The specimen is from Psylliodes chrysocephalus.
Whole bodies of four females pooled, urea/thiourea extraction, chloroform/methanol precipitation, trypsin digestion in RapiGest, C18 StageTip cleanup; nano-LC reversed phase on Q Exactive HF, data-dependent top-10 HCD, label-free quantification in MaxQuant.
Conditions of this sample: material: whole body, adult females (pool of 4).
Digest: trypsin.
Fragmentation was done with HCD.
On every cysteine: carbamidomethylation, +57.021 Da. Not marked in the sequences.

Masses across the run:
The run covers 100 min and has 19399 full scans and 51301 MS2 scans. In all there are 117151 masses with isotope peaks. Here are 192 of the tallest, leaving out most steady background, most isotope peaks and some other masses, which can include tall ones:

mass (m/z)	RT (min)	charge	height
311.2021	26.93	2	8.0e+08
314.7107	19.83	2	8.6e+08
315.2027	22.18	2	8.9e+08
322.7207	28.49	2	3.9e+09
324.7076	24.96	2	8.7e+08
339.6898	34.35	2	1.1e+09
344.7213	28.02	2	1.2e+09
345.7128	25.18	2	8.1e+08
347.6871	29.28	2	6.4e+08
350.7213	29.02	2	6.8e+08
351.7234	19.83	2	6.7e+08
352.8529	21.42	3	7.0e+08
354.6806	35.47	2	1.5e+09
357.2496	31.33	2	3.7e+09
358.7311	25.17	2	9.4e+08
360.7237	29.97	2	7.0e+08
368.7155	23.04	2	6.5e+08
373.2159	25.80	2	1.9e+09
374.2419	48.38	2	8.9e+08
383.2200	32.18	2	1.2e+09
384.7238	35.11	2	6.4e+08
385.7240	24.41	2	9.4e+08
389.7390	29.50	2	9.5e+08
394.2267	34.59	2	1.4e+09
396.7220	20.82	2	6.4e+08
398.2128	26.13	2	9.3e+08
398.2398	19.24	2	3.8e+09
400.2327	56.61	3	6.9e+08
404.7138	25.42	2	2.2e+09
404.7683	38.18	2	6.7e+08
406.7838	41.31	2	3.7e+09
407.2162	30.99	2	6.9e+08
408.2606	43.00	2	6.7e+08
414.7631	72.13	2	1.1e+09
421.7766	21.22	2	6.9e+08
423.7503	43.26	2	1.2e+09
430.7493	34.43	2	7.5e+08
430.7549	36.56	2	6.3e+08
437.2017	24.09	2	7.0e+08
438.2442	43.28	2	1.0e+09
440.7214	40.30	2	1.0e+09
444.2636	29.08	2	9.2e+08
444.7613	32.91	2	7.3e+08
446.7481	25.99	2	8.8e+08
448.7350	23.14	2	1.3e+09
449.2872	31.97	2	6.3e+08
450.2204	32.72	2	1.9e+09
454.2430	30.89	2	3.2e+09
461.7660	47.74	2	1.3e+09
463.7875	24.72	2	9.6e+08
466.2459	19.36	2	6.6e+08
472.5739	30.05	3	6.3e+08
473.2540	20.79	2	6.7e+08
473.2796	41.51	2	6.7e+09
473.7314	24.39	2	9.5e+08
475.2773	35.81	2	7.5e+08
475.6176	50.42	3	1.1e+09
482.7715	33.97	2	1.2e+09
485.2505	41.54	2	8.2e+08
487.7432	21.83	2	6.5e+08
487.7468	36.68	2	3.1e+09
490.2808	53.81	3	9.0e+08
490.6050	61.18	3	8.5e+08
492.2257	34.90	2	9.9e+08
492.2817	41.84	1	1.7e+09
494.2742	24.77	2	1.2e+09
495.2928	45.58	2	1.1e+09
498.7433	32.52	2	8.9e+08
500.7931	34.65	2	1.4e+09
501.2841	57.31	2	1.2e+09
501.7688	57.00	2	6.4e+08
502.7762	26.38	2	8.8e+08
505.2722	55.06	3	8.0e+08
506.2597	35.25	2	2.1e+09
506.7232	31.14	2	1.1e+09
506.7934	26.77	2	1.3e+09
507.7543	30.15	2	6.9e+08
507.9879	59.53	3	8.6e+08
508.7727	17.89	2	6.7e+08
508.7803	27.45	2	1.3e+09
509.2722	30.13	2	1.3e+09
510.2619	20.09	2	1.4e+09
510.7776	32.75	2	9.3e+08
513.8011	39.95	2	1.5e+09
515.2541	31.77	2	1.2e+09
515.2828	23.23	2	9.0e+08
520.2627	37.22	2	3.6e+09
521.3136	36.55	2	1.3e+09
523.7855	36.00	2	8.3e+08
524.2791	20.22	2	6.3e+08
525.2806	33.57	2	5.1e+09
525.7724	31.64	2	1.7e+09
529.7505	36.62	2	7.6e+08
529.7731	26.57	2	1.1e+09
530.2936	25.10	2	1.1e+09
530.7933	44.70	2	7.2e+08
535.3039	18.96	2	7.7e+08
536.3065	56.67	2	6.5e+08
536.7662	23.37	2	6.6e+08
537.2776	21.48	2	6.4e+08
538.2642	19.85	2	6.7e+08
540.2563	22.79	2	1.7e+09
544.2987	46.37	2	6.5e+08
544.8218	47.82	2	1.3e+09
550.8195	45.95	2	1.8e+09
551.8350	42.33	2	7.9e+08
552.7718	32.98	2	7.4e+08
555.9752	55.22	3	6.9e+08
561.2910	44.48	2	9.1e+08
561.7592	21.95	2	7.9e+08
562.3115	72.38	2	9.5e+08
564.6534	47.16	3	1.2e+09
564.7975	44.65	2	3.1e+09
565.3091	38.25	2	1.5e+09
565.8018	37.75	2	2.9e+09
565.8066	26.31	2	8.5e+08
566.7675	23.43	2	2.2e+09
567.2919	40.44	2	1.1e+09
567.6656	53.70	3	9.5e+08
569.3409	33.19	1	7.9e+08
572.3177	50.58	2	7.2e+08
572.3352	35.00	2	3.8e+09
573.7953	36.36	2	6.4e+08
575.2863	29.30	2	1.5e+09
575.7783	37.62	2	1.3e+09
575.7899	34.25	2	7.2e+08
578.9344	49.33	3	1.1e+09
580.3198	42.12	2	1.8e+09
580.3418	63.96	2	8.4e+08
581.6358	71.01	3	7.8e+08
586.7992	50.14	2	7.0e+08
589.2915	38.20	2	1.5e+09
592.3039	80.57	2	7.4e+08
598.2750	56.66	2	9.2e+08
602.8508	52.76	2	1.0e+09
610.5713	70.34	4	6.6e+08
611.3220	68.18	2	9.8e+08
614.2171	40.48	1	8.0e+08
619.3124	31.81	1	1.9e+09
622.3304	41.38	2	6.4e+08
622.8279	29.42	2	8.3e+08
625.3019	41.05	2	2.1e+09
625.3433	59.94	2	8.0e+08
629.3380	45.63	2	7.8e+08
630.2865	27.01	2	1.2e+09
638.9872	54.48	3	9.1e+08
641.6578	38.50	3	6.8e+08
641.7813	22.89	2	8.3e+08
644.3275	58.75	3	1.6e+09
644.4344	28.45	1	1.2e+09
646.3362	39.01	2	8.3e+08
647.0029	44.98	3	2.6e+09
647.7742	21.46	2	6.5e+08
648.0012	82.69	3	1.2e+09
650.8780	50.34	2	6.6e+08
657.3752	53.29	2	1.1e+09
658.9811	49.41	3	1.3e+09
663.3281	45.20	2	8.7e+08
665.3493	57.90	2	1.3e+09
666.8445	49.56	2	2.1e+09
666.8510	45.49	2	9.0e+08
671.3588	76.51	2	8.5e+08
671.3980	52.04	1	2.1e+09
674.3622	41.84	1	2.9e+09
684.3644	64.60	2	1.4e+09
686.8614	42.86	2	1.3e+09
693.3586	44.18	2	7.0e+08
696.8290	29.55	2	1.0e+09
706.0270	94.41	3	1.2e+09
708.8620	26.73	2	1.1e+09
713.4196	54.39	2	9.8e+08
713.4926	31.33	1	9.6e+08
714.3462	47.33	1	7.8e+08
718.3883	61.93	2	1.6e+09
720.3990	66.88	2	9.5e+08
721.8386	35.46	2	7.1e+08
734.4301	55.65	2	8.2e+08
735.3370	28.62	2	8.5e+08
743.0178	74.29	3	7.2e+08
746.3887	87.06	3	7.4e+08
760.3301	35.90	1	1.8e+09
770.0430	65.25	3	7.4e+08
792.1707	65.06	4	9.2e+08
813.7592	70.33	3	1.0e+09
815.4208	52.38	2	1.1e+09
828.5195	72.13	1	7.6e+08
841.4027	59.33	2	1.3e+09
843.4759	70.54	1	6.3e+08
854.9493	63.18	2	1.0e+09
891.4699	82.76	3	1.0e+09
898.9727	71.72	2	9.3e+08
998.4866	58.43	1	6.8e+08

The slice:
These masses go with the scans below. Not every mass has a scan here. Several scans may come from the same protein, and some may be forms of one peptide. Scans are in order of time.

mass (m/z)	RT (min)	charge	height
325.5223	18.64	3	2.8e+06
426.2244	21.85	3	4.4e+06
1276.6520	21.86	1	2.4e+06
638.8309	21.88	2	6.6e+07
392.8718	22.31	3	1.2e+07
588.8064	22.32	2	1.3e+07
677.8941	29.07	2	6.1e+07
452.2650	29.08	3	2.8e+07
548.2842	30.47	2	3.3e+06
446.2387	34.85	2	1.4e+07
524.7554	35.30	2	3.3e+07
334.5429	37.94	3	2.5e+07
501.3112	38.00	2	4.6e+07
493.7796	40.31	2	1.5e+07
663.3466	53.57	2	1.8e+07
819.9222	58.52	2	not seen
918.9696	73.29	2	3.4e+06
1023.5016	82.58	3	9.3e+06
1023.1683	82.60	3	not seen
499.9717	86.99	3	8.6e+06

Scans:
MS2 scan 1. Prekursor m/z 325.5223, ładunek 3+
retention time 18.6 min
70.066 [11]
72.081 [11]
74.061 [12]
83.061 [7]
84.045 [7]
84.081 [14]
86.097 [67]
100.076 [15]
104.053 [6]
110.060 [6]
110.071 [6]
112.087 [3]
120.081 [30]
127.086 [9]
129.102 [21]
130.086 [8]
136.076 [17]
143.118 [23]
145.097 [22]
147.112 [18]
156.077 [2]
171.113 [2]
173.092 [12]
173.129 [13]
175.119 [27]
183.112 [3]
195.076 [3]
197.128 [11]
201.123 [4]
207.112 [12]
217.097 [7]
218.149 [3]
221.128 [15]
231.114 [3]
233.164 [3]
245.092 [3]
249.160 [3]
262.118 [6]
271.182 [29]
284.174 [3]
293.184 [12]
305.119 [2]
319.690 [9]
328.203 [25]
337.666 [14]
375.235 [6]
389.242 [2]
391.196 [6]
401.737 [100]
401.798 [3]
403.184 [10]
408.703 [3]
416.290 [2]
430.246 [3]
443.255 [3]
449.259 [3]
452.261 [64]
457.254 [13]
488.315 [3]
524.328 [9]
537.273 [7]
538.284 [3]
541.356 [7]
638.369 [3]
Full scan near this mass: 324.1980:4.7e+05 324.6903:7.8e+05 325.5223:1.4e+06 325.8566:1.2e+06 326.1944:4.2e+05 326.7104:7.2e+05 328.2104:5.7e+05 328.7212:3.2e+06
Peptide candidates: unknown

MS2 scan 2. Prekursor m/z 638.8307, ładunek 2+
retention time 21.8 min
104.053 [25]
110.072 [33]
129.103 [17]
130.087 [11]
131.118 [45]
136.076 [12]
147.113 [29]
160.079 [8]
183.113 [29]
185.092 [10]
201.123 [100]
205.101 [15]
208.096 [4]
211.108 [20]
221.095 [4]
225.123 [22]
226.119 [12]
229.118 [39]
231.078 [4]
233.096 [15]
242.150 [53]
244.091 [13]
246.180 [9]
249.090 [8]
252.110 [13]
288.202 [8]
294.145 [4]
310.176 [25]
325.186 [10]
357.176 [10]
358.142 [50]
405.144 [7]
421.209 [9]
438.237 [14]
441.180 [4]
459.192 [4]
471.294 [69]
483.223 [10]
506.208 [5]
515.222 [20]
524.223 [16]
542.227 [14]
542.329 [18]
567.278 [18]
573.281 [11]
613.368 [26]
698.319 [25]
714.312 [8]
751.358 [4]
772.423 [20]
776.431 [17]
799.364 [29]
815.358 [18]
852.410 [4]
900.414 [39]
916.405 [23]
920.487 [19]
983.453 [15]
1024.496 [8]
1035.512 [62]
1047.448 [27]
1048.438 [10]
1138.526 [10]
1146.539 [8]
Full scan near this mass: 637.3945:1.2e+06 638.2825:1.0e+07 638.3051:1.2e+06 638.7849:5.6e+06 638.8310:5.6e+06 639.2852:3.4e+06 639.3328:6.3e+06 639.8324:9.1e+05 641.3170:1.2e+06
Peptide candidates:
#1 LQDGSYAAPQVK (confidence 0.99)
Annotation: y4 (471.294), y10 (1035.512), b2 (242.150), y1 (147.113), y6 (613.368), b2-NH3 (225.123), y9 (920.487), y5 (542.329), y7 (776.431), y1-H2O (129.103), imm. Y (136.076), y11-H2O++ (573.281), y1-NH3 (130.087), PQV internal (325.186), b3 (357.176), b5-H2O (483.223), y2 (246.180), y11-NH3 (1146.539)
Further peaks fit a co-eluting peptide: EVM(+15.99)TTMEQYK (2+), giving b2 (229.118), y2 (310.176), y3 (438.237), y4 (567.278), y5 (698.319), y6 (799.364), y7 (900.414), y8 (1047.448)

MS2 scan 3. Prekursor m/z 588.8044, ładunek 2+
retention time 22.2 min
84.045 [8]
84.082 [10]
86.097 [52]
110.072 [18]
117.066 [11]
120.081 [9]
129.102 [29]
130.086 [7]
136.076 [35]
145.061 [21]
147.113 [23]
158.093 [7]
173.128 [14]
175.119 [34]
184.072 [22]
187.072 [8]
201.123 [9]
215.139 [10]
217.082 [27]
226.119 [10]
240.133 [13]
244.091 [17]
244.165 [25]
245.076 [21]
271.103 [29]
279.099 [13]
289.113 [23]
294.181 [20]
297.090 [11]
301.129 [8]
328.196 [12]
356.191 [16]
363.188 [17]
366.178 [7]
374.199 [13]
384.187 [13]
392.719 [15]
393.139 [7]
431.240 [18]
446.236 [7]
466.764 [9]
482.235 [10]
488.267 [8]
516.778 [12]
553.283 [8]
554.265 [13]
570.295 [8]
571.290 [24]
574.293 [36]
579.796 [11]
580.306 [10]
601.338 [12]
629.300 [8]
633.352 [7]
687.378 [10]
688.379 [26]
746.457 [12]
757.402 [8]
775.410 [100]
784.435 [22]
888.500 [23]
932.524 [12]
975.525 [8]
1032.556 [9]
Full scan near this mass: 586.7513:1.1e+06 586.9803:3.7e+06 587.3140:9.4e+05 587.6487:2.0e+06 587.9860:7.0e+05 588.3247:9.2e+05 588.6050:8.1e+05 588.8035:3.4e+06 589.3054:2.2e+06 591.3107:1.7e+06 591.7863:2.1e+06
Peptide candidates:
#1 GSGSISSGFHLK (confidence 0.99)
Annotation: y7 (775.410), imm. L/I (86.097), y1-H2O (129.102), b4-H2O (271.103), y6 (688.379), y1 (147.113), y8 (888.500), b4 (289.113), b3-H2O (184.072), b2 (145.061), imm. H (110.072), SI-CO internal (173.128), b5-H2O (384.187), y10++ (516.778), a2 (117.066), prec-H2O++ (579.796), imm. K-NH3 (84.082), imm. F (120.081), SI internal (201.123), y10 (1032.556), y9 (975.525), y7-H2O (757.402), y9++ (488.267), y1-NH3 (130.086)

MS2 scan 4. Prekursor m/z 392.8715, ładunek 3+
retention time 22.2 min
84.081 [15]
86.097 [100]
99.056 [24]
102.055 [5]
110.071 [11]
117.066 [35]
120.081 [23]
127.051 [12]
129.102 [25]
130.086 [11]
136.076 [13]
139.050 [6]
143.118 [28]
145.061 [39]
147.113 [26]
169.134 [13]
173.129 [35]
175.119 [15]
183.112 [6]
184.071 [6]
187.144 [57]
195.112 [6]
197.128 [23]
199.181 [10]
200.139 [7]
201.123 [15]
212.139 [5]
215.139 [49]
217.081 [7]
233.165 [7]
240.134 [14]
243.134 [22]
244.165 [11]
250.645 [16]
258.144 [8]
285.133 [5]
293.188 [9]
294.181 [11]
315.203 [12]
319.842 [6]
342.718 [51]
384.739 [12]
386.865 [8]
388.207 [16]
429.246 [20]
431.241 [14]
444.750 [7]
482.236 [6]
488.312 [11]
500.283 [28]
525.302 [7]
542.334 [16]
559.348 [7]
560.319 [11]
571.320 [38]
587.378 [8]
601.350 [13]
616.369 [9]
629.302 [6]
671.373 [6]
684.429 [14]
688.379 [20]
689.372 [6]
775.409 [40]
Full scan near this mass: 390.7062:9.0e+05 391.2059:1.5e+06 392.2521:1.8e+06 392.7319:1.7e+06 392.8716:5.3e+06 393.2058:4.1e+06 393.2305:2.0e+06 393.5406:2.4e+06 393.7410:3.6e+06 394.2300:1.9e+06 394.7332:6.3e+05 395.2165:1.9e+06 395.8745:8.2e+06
The same neutral mass as scan 3, in a different charge state and at about the same time. The peaks in common include that scan's b2, y1, y6 and y7.
Peptide candidates:
#1 GSGSISSGFHLK (confidence 0.99)
Annotation: imm. L/I (86.097), y7 (775.409), b2 (145.061), a2 (117.066), y1 (147.113), y1-H2O (129.102), imm. F (120.081), y6 (688.379), y7++ (388.207), imm. K-NH3 (84.081), GSI-H2O internal (240.134), y5 (601.350), b2-H2O (127.051), y1-NH3 (130.086), imm. H (110.071), prec-H2O+++ (386.865), GSI internal (258.144), y8++ (444.750), b3-H2O (184.071)

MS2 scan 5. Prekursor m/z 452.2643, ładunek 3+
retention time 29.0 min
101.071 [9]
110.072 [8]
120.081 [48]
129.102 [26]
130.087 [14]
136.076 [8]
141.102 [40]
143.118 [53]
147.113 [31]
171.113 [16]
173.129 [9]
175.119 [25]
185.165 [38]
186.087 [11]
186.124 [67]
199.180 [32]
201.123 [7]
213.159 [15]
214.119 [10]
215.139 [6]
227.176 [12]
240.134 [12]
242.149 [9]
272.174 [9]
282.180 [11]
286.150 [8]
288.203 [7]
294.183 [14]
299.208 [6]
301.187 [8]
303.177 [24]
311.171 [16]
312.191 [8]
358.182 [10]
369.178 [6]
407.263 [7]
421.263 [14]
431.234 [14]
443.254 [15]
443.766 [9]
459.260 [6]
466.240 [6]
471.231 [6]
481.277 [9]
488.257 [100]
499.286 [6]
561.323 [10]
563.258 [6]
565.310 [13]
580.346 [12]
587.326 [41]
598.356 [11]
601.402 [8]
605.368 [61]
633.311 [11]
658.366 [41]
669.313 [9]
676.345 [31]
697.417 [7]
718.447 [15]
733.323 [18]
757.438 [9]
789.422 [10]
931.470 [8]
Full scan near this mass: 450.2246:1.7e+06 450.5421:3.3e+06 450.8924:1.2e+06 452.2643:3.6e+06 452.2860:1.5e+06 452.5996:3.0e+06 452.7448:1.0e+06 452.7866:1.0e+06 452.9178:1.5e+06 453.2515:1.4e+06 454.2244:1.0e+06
Peptide candidates:
#1 VLQGTVVAVGQGAR (confidence 0.99)
Annotation: y5 (488.257), y7 (658.366), y6 (587.326), a2 (185.165), y1 (175.119), y3 (303.177), b2 (213.159), y4 (431.234), b6-H2O (580.346), b6 (598.356), y8 (757.438), b5-H2O (481.277), imm. Q (101.071), y3-NH3 (286.150), b7 (697.417), b5 (499.286), y5-NH3 (471.231)

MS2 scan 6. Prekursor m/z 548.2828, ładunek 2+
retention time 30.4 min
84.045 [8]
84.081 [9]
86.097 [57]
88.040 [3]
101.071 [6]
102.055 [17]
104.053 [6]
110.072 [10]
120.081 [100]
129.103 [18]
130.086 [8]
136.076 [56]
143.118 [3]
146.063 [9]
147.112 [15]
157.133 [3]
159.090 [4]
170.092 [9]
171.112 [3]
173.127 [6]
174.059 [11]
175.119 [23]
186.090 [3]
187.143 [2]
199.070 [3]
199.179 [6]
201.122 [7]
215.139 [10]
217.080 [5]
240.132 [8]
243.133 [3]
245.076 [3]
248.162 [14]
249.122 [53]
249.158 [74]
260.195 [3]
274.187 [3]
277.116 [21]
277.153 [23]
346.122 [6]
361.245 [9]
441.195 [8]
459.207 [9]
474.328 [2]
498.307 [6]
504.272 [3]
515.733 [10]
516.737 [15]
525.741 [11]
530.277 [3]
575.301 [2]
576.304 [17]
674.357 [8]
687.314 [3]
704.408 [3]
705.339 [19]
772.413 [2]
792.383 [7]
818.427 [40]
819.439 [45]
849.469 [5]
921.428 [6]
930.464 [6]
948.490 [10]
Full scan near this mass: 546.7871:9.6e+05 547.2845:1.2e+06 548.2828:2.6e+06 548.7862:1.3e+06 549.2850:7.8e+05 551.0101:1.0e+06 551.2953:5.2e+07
Peptide candidates:
#1 FEDETLITK (confidence 0.99)
Annotation: imm. F (120.081), imm. L/I (86.097), a2 (249.122), y7 (819.439), b2 (277.116), y1-H2O (129.103), imm. E (102.055), y1 (147.112), y2 (248.162), y8 (948.490), imm. K-NH3 (84.081), DETL internal (459.207), y3 (361.245), y1-NH3 (130.086), imm. E-H2O (84.045), DET internal (346.122), y8-H2O (930.464), y6 (704.408), imm. D (88.040), y4 (474.328)

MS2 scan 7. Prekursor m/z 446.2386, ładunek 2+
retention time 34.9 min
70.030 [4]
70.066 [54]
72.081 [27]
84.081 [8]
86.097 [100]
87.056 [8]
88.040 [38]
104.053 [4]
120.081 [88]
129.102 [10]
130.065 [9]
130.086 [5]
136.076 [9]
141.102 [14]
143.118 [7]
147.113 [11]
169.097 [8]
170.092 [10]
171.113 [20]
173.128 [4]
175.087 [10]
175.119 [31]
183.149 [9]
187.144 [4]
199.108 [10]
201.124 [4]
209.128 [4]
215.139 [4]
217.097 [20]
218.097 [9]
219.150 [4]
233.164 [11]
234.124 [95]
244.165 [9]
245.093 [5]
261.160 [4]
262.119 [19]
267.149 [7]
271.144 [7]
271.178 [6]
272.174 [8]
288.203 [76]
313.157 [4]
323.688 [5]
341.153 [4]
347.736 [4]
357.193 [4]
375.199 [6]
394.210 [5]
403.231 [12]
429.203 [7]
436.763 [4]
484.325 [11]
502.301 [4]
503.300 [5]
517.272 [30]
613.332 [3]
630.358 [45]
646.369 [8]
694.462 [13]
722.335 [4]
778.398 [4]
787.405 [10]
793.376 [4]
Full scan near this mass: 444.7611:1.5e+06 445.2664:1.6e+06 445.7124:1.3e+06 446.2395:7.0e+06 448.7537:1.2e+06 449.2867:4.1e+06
Peptide candidates:
#1 NFLNDIR (confidence 0.98)
Annotation: imm. L/I (86.097), a2 (234.124), imm. F (120.081), y2 (288.203), y5 (630.358), imm. D (88.040), y1 (175.119), y4 (517.272), b2 (262.119), y3 (403.231), FL-CO internal (233.164), a1 (87.056), b3 (375.199), y2-NH3 (271.178), b2-NH3 (245.093), b3-H2O (357.193), FL internal (261.160), y5-NH3 (613.332)

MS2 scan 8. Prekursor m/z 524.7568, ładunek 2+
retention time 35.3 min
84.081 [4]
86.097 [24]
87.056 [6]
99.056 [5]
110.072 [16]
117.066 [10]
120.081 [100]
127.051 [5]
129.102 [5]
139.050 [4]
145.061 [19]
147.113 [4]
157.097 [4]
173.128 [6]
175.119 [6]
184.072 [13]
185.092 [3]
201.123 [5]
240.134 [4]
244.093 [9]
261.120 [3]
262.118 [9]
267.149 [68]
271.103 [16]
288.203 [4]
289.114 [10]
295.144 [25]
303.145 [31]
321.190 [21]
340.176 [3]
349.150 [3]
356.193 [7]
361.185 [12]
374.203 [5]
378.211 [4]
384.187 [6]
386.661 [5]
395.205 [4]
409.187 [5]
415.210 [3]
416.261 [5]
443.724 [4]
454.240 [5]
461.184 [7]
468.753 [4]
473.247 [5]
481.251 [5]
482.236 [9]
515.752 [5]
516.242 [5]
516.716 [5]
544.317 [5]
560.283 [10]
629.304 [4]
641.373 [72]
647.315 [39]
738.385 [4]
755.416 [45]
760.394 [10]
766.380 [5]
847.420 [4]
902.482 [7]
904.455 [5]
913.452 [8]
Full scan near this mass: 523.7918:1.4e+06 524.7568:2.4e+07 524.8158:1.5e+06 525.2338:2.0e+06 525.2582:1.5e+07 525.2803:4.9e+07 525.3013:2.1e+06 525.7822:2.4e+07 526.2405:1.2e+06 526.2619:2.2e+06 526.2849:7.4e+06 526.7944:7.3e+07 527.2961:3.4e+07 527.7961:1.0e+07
Against scan 4, this peptide measures about 128.09 Da lighter. The peaks in common include that scan's b2. Shifted by that mass: scan 4's y5 to 473.247 (y4 here), y6 to 560.283 (y5 here), y7 to 647.315 (y6 here).
Peptide candidates:
#1 GSGSISSGFHL (confidence 0.99)
Annotation: imm. F (120.081), y6 (647.315), imm. L/I (86.097), b2 (145.061), b4-H2O (271.103), imm. H (110.072), b3-H2O (184.072), a2 (117.066), b4 (289.114), y5 (560.283), y7 (760.394), SI-CO internal (173.128), b5-H2O (384.187), prec-H2O++ (515.752), y4 (473.247), prec-NH3++ (516.242), y9 (904.455), SI internal (201.123), b2-H2O (127.051), y6-H2O (629.304), y9-H2O++ (443.724), y8 (847.420), a4 (261.120), y8-H2O++ (415.210)

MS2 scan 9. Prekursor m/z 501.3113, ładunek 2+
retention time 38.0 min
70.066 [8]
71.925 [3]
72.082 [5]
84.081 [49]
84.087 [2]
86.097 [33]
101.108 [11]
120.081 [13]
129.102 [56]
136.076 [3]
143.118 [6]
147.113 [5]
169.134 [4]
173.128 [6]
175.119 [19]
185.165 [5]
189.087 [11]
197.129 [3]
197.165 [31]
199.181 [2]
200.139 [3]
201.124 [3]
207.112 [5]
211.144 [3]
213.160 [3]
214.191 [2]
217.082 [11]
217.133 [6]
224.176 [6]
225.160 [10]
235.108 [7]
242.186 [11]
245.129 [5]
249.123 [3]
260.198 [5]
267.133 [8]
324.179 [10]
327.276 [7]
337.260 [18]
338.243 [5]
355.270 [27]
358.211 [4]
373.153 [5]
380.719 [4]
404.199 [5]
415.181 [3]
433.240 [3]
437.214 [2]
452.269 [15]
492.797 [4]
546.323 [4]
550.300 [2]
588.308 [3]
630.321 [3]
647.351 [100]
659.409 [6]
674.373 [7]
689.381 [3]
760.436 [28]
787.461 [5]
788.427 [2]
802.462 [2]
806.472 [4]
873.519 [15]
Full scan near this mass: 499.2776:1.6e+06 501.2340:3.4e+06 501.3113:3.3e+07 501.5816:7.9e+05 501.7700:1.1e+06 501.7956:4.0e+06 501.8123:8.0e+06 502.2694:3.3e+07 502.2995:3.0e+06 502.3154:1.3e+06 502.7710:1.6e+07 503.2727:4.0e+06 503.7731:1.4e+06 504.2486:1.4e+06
Peptide candidates:
#1 KLIPLFDR (confidence 0.99)
Annotation: y5 (647.351), imm. K-NH3 (84.081), imm. L/I (86.097), y6 (760.436), b3 (355.270), y1 (175.119), b3-H2O (337.260), y7 (873.519), imm. F (120.081), a1 (101.108), b2 (242.186), b2-NH3 (225.160), y5++ (324.179), imm. P (70.066), a3 (327.276), b2-H2O (224.176), b3-NH3 (338.243), prec-NH3++ (492.797), y6++ (380.719), PLF internal (358.211), y5-NH3 (630.321), IP internal (211.144), y4 (550.300), a2 (214.191), y3 (437.214)

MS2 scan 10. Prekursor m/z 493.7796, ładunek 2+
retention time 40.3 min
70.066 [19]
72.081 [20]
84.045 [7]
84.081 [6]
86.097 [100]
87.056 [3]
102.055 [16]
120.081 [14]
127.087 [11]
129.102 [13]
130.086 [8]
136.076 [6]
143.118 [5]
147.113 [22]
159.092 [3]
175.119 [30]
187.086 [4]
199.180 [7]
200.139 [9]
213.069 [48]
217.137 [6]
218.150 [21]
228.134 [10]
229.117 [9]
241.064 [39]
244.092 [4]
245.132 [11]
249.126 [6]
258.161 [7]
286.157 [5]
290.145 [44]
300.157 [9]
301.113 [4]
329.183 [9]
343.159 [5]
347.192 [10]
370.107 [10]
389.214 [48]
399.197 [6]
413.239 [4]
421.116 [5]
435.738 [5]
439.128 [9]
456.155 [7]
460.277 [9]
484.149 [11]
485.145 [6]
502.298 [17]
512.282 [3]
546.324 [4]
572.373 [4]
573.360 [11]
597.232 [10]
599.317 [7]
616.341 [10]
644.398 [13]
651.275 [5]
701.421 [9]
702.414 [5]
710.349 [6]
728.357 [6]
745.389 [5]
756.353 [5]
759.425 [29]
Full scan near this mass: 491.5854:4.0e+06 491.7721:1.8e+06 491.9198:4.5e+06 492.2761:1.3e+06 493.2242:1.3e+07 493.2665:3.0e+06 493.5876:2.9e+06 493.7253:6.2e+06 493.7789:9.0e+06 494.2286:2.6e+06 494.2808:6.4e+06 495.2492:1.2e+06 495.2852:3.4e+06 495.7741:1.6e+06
Peptide candidates:
#1 GGIDALIEAK (confidence 0.99)
Annotation: imm. L/I (86.097), y7 (759.425), y1 (147.113), y2 (218.150), imm. E (102.055), y6 (644.398), y1-H2O (129.102), y5 (573.360), y3 (347.192), b3 (228.134), y4 (460.277), y3-H2O (329.183), IDA internal (300.157), a3 (200.139), y1-NH3 (130.086), imm. E-H2O (84.045), imm. K-NH3 (84.081), b4 (343.159), IDAL internal (413.239), a2 (87.056)

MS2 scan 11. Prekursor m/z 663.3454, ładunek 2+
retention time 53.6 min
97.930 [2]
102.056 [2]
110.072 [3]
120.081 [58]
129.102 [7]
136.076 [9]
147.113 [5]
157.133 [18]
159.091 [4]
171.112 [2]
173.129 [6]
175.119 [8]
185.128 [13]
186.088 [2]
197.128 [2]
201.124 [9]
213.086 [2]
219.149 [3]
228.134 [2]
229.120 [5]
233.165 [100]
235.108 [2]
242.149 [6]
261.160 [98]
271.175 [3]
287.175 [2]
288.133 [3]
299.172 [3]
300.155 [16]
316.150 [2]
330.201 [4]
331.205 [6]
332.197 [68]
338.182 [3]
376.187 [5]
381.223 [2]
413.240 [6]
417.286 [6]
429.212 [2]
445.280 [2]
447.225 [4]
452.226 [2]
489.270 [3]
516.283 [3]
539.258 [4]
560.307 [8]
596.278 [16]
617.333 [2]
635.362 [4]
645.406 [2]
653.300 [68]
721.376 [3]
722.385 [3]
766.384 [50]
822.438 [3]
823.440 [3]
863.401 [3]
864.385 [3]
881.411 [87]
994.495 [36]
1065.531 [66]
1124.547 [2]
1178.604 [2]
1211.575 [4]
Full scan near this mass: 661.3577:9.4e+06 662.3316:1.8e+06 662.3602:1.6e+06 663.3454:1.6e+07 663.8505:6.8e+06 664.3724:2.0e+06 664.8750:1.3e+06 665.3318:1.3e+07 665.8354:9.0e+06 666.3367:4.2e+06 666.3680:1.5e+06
Peptide candidates:
#1 FLAIDLGGSNYR (confidence 0.99)
Annotation: a2 (233.165), b2 (261.160), y8 (881.411), y6 (653.300), b3 (332.197), y10 (1065.531), imm. F (120.081), y7 (766.384), y9 (994.495), LA-CO internal (157.133), AID internal (300.155), y5 (596.278), LA internal (185.128), imm. Y (136.076), ID-CO internal (201.124), y1 (175.119), b5 (560.307), a4 (417.286), LAID internal (413.240), ID internal (229.120), y4 (539.258), y8-NH3 (864.385), y2 (338.182), y8-H2O (863.401), b4 (445.280), LGG internal (228.134), LG internal (171.112), y3 (452.226)

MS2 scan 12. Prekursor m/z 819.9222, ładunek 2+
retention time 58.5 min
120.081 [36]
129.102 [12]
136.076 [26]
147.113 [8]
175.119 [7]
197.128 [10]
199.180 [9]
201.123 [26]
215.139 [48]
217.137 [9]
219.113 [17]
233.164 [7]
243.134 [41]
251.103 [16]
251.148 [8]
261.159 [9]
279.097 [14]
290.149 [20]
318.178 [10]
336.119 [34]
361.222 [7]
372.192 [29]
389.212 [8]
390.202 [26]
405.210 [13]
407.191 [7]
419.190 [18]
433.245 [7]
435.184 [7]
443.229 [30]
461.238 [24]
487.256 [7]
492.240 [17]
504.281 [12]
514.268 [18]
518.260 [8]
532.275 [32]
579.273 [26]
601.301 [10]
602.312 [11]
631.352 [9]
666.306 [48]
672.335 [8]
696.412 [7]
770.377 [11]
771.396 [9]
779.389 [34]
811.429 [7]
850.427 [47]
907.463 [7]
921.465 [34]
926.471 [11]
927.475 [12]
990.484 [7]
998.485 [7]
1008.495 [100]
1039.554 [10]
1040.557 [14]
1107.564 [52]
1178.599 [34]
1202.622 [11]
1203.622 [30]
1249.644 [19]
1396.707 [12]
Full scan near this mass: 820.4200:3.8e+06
Peptide candidates:
#1 EIFAAVSAALSSSSNGK (confidence 0.99)
Annotation: y11 (1008.495), y12 (1107.564), y7 (666.306), a2 (215.139), y9 (850.427), b2 (243.134), imm. F (120.081), y13 (1178.599), y8 (779.389), y10 (921.465), b5 (532.275), b4-H2O (443.229), b3-H2O (372.192), y6 (579.273), b3 (390.202), LS internal (201.123), b4 (461.238), FAA internal (290.149), y14 (1249.644), b5-H2O (514.268), FA internal (219.113), y5 (492.240), y4 (405.210), y1-H2O (129.102), a5 (504.281), y15 (1396.707), y3 (318.178), IF internal (261.159), b8-H2O (771.396), y1 (147.113), a4 (433.245), IF-CO internal (233.164), y11-H2O (990.484)

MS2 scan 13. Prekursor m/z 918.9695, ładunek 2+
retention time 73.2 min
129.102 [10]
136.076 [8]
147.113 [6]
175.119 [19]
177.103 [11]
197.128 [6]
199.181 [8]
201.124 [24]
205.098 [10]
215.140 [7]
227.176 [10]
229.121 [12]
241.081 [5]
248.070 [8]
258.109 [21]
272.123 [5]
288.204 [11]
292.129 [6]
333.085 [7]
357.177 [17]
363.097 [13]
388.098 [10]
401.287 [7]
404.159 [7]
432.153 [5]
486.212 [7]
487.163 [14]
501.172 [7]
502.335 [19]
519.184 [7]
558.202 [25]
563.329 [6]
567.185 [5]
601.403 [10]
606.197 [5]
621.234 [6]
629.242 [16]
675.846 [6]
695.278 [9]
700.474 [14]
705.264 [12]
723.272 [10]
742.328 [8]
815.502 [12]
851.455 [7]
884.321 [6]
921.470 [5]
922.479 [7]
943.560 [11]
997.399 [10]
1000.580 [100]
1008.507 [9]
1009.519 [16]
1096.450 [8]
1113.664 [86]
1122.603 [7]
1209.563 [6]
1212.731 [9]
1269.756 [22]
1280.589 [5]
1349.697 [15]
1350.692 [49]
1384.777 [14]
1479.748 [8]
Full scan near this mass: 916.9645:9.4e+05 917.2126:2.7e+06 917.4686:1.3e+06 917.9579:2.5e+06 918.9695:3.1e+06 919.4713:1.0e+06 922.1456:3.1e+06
Peptide candidates:
#1 GFSCDGVIGQDVVTLLR picked at isotope +1 (confidence 0.99)
Annotation: y9 (1000.580), y10 (1113.664), VT internal (201.124), y12 (1269.756), y4 (502.335), y1 (175.119), y13 (1384.777), y6 (700.474), SCD internal (363.097), b7-H2O (705.264), y7 (815.502), y2 (288.204), a2 (177.103), y8 (943.560), b2 (205.098), LL internal (227.176), y5 (601.403), b7 (723.272), a7 (695.278), y11 (1212.731), LL-CO internal (199.181), SC internal (248.070), TL internal (215.140), CDG internal (333.085), y3 (401.287), TL-H2O internal (197.128), b3 (292.129), DGV internal (272.123), b6-H2O (606.197), b5 (567.185), CDGV internal (432.153)

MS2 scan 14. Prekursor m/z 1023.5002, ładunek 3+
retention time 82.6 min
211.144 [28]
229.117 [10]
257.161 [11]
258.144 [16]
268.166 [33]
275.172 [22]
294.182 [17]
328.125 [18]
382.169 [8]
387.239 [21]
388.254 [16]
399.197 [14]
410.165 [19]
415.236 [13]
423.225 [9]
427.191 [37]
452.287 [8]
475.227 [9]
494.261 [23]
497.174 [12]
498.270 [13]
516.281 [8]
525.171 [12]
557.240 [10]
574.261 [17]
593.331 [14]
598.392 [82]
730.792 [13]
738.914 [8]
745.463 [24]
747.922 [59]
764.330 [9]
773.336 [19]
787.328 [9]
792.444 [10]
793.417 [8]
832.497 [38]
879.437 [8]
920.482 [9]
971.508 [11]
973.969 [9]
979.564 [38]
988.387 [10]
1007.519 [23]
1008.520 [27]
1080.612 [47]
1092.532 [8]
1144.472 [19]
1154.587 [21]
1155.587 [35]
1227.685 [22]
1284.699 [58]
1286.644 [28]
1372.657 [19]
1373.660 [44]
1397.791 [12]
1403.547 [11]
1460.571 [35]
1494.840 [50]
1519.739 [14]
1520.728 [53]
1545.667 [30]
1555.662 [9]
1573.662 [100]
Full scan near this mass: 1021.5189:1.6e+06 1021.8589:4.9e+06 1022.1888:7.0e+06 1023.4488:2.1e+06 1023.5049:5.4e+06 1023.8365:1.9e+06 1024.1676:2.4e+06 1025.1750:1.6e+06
Peptide candidates:
#1 LDEFCGEHGVSGDGLPLGFTFSFPLIQK picked at isotope +1 (confidence 0.99)
Annotation: b15 (1573.662), y5 (598.392), y13++ (747.922), y11 (1284.699), y13 (1494.840), y9 (1080.612), y8 (979.564), y7 (832.497), b14 (1460.571), GLP internal (268.166), a15 (1545.667), LP internal (211.144), y6 (745.463), y2 (275.172), y10 (1227.685), b10 (1144.472), y3 (388.254), y2-NH3 (258.144), PLGF internal (415.236), b14++ (730.792), y12 (1397.791), y2-H2O (257.161), b13 (1403.547), b8 (988.387), b2 (229.117), b15-H2O (1555.662), b15++ (787.328), PLIQ internal (452.287), y13-H2O++ (738.914), PLGFT internal (516.281)

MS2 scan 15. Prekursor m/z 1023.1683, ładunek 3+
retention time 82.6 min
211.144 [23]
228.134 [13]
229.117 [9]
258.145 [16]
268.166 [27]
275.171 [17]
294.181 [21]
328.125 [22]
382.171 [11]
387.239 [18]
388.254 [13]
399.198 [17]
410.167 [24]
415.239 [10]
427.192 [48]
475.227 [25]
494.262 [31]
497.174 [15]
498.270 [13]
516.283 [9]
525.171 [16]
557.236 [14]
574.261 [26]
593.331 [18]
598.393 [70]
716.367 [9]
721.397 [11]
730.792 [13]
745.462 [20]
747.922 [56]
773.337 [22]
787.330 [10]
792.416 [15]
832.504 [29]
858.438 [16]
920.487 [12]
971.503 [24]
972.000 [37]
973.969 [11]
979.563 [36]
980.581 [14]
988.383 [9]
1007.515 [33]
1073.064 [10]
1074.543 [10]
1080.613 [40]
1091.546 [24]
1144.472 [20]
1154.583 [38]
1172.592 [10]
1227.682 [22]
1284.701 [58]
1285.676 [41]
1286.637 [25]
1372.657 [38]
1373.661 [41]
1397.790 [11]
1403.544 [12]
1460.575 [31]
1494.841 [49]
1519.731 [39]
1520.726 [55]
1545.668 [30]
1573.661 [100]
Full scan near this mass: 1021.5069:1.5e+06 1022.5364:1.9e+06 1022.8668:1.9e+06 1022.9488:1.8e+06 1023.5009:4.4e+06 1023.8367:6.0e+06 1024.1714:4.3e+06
Peptide candidates:
#1 LDEFCGEHGVSGDGLPLGFTFSFPLIQK (confidence 0.99)
Annotation: b15 (1573.661), y5 (598.393), y11 (1284.701), y13++ (747.922), y13 (1494.841), y9 (1080.613), y8 (979.563), b14 (1460.575), a15 (1545.668), GLP internal (268.166), y10 (1227.682), y6 (745.462), b10 (1144.472), y2 (275.171), y2-NH3 (258.145), b14++ (730.792), y3 (388.254), b13 (1403.544), y12 (1397.790), b15++ (787.330), b8 (988.383), PLGFT internal (516.283), b2 (229.117)

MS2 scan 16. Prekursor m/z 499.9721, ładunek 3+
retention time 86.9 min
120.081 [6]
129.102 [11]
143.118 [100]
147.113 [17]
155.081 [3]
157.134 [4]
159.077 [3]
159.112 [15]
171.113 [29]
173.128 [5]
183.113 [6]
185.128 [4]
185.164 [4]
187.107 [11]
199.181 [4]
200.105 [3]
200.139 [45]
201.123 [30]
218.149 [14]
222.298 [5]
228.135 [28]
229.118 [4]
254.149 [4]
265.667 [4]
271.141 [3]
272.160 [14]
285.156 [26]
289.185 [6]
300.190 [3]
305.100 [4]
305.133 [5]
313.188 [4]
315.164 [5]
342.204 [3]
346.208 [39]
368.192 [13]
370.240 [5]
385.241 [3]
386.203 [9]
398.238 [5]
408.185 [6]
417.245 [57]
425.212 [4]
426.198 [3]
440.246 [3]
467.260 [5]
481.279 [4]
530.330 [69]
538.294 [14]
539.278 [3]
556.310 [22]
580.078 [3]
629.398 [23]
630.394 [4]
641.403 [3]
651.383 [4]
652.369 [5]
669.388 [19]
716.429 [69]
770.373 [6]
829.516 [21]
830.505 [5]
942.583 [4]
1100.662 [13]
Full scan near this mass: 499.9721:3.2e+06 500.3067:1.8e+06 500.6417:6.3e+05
Peptide candidates:
#1 GINISAIISVLAGAAK (confidence 0.99)
Annotation: a2 (143.118), y6 (530.330), y8 (716.429), y5 (417.245), y2-H2O (200.139), y4 (346.208), y2-NH3 (201.123), b2 (171.113), IN internal (228.135), b3 (285.156), y7 (629.398), b6 (556.310), y9 (829.516), b7 (669.388), y1 (147.113), SV-CO internal (159.112), b6-H2O (538.294), y3-NH3 (272.160), y2 (218.149), y12 (1100.662), SV internal (187.107), y1-H2O (129.102), NISA internal (386.203), y3 (289.185), b7-NH3 (652.369), b5-H2O (467.260), b4 (398.238), NIS internal (315.164), y6++ (265.667), y10 (942.583), AI internal (185.128), b7-H2O (651.383), AI-CO internal (157.134), LAGA internal (313.188), AGAA internal (271.141), ISAI internal (385.241), b6-NH3 (539.278), ISV internal (300.190), SA internal (159.077)

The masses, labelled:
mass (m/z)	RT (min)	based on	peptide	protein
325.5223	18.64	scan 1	unknown	-
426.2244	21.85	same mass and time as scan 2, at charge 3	LQDGSYAAPQVK	10 kDa heat shock protein, mitochondrial (A0A9P0CV72)
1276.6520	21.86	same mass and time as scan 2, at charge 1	LQDGSYAAPQVK	10 kDa heat shock protein, mitochondrial (A0A9P0CV72)
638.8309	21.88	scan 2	LQDGSYAAPQVK	10 kDa heat shock protein, mitochondrial (A0A9P0CV72)
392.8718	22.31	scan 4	GSGSISSGFHLK	Uncharacterized protein (A0A9P0DBL2)
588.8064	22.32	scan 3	GSGSISSGFHLK	Uncharacterized protein (A0A9P0DBL2)
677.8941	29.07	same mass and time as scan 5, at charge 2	VLQGTVVAVGQGAR	10 kDa heat shock protein, mitochondrial (A0A9P0CV72)
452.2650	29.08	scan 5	VLQGTVVAVGQGAR	10 kDa heat shock protein, mitochondrial (A0A9P0CV72)
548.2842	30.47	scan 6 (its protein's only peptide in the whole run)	FEDETLITK	alpha-glucosidase (A0A9P0GIR8) (rests on one peptide)
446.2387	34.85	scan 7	NFLNDIR	Phosphotransferase (A0A9P0GD33)
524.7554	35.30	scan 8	GSGSISSGFHL	Uncharacterized protein (A0A9P0DBL2)
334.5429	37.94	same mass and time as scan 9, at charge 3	KLIPLFDR	10 kDa heat shock protein, mitochondrial (A0A9P0CV72)
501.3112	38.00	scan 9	KLIPLFDR	10 kDa heat shock protein, mitochondrial (A0A9P0CV72)
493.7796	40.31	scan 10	GGIDALIEAK	Uncharacterized protein (A0A9P0DBL2)
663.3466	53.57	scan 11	FLAIDLGGSNYR	Phosphotransferase (A0A9P0GD33)
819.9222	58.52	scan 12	EIFAAVSAALSSSSNGK	Uncharacterized protein (A0A9P0DBL2)
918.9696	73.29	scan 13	GFSCDGVIGQDVVTLLR picked at isotope +1	Phosphotransferase (A0A9P0GD33)
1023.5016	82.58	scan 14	LDEFCGEHGVSGDGLPLGFTFSFPLIQK picked at isotope +1	Phosphotransferase (A0A9P0GD33)
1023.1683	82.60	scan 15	LDEFCGEHGVSGDGLPLGFTFSFPLIQK	Phosphotransferase (A0A9P0GD33)
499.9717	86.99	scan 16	GINISAIISVLAGAAK	Uncharacterized protein (A0A9P0DBL2)

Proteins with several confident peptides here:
- Scans 2, 5 and 9: 3 peptides of 10 kDa heat shock protein, mitochondrial (PSYICH_LOCUS6026, A0A9P0CV72). These scans cover residues 7-14 and 40-65 of its 101 residues.
- Scans 3, 4, 8, 10, 12 and 16: 5 peptides of Uncharacterized protein (PSYICH_LOCUS15704, A0A9P0DBL2). These scans cover residues 253-262, 404-419, 512-528 and 1026-1037 of its 1068 residues.
- Scans 7, 11, 13, 14 and 15: 4 peptides of Phosphotransferase (PSYICH_LOCUS6311, A0A9P0GD33). These scans cover residues 54-60, 92-103, 144-171 and 184-200 of its 499 residues.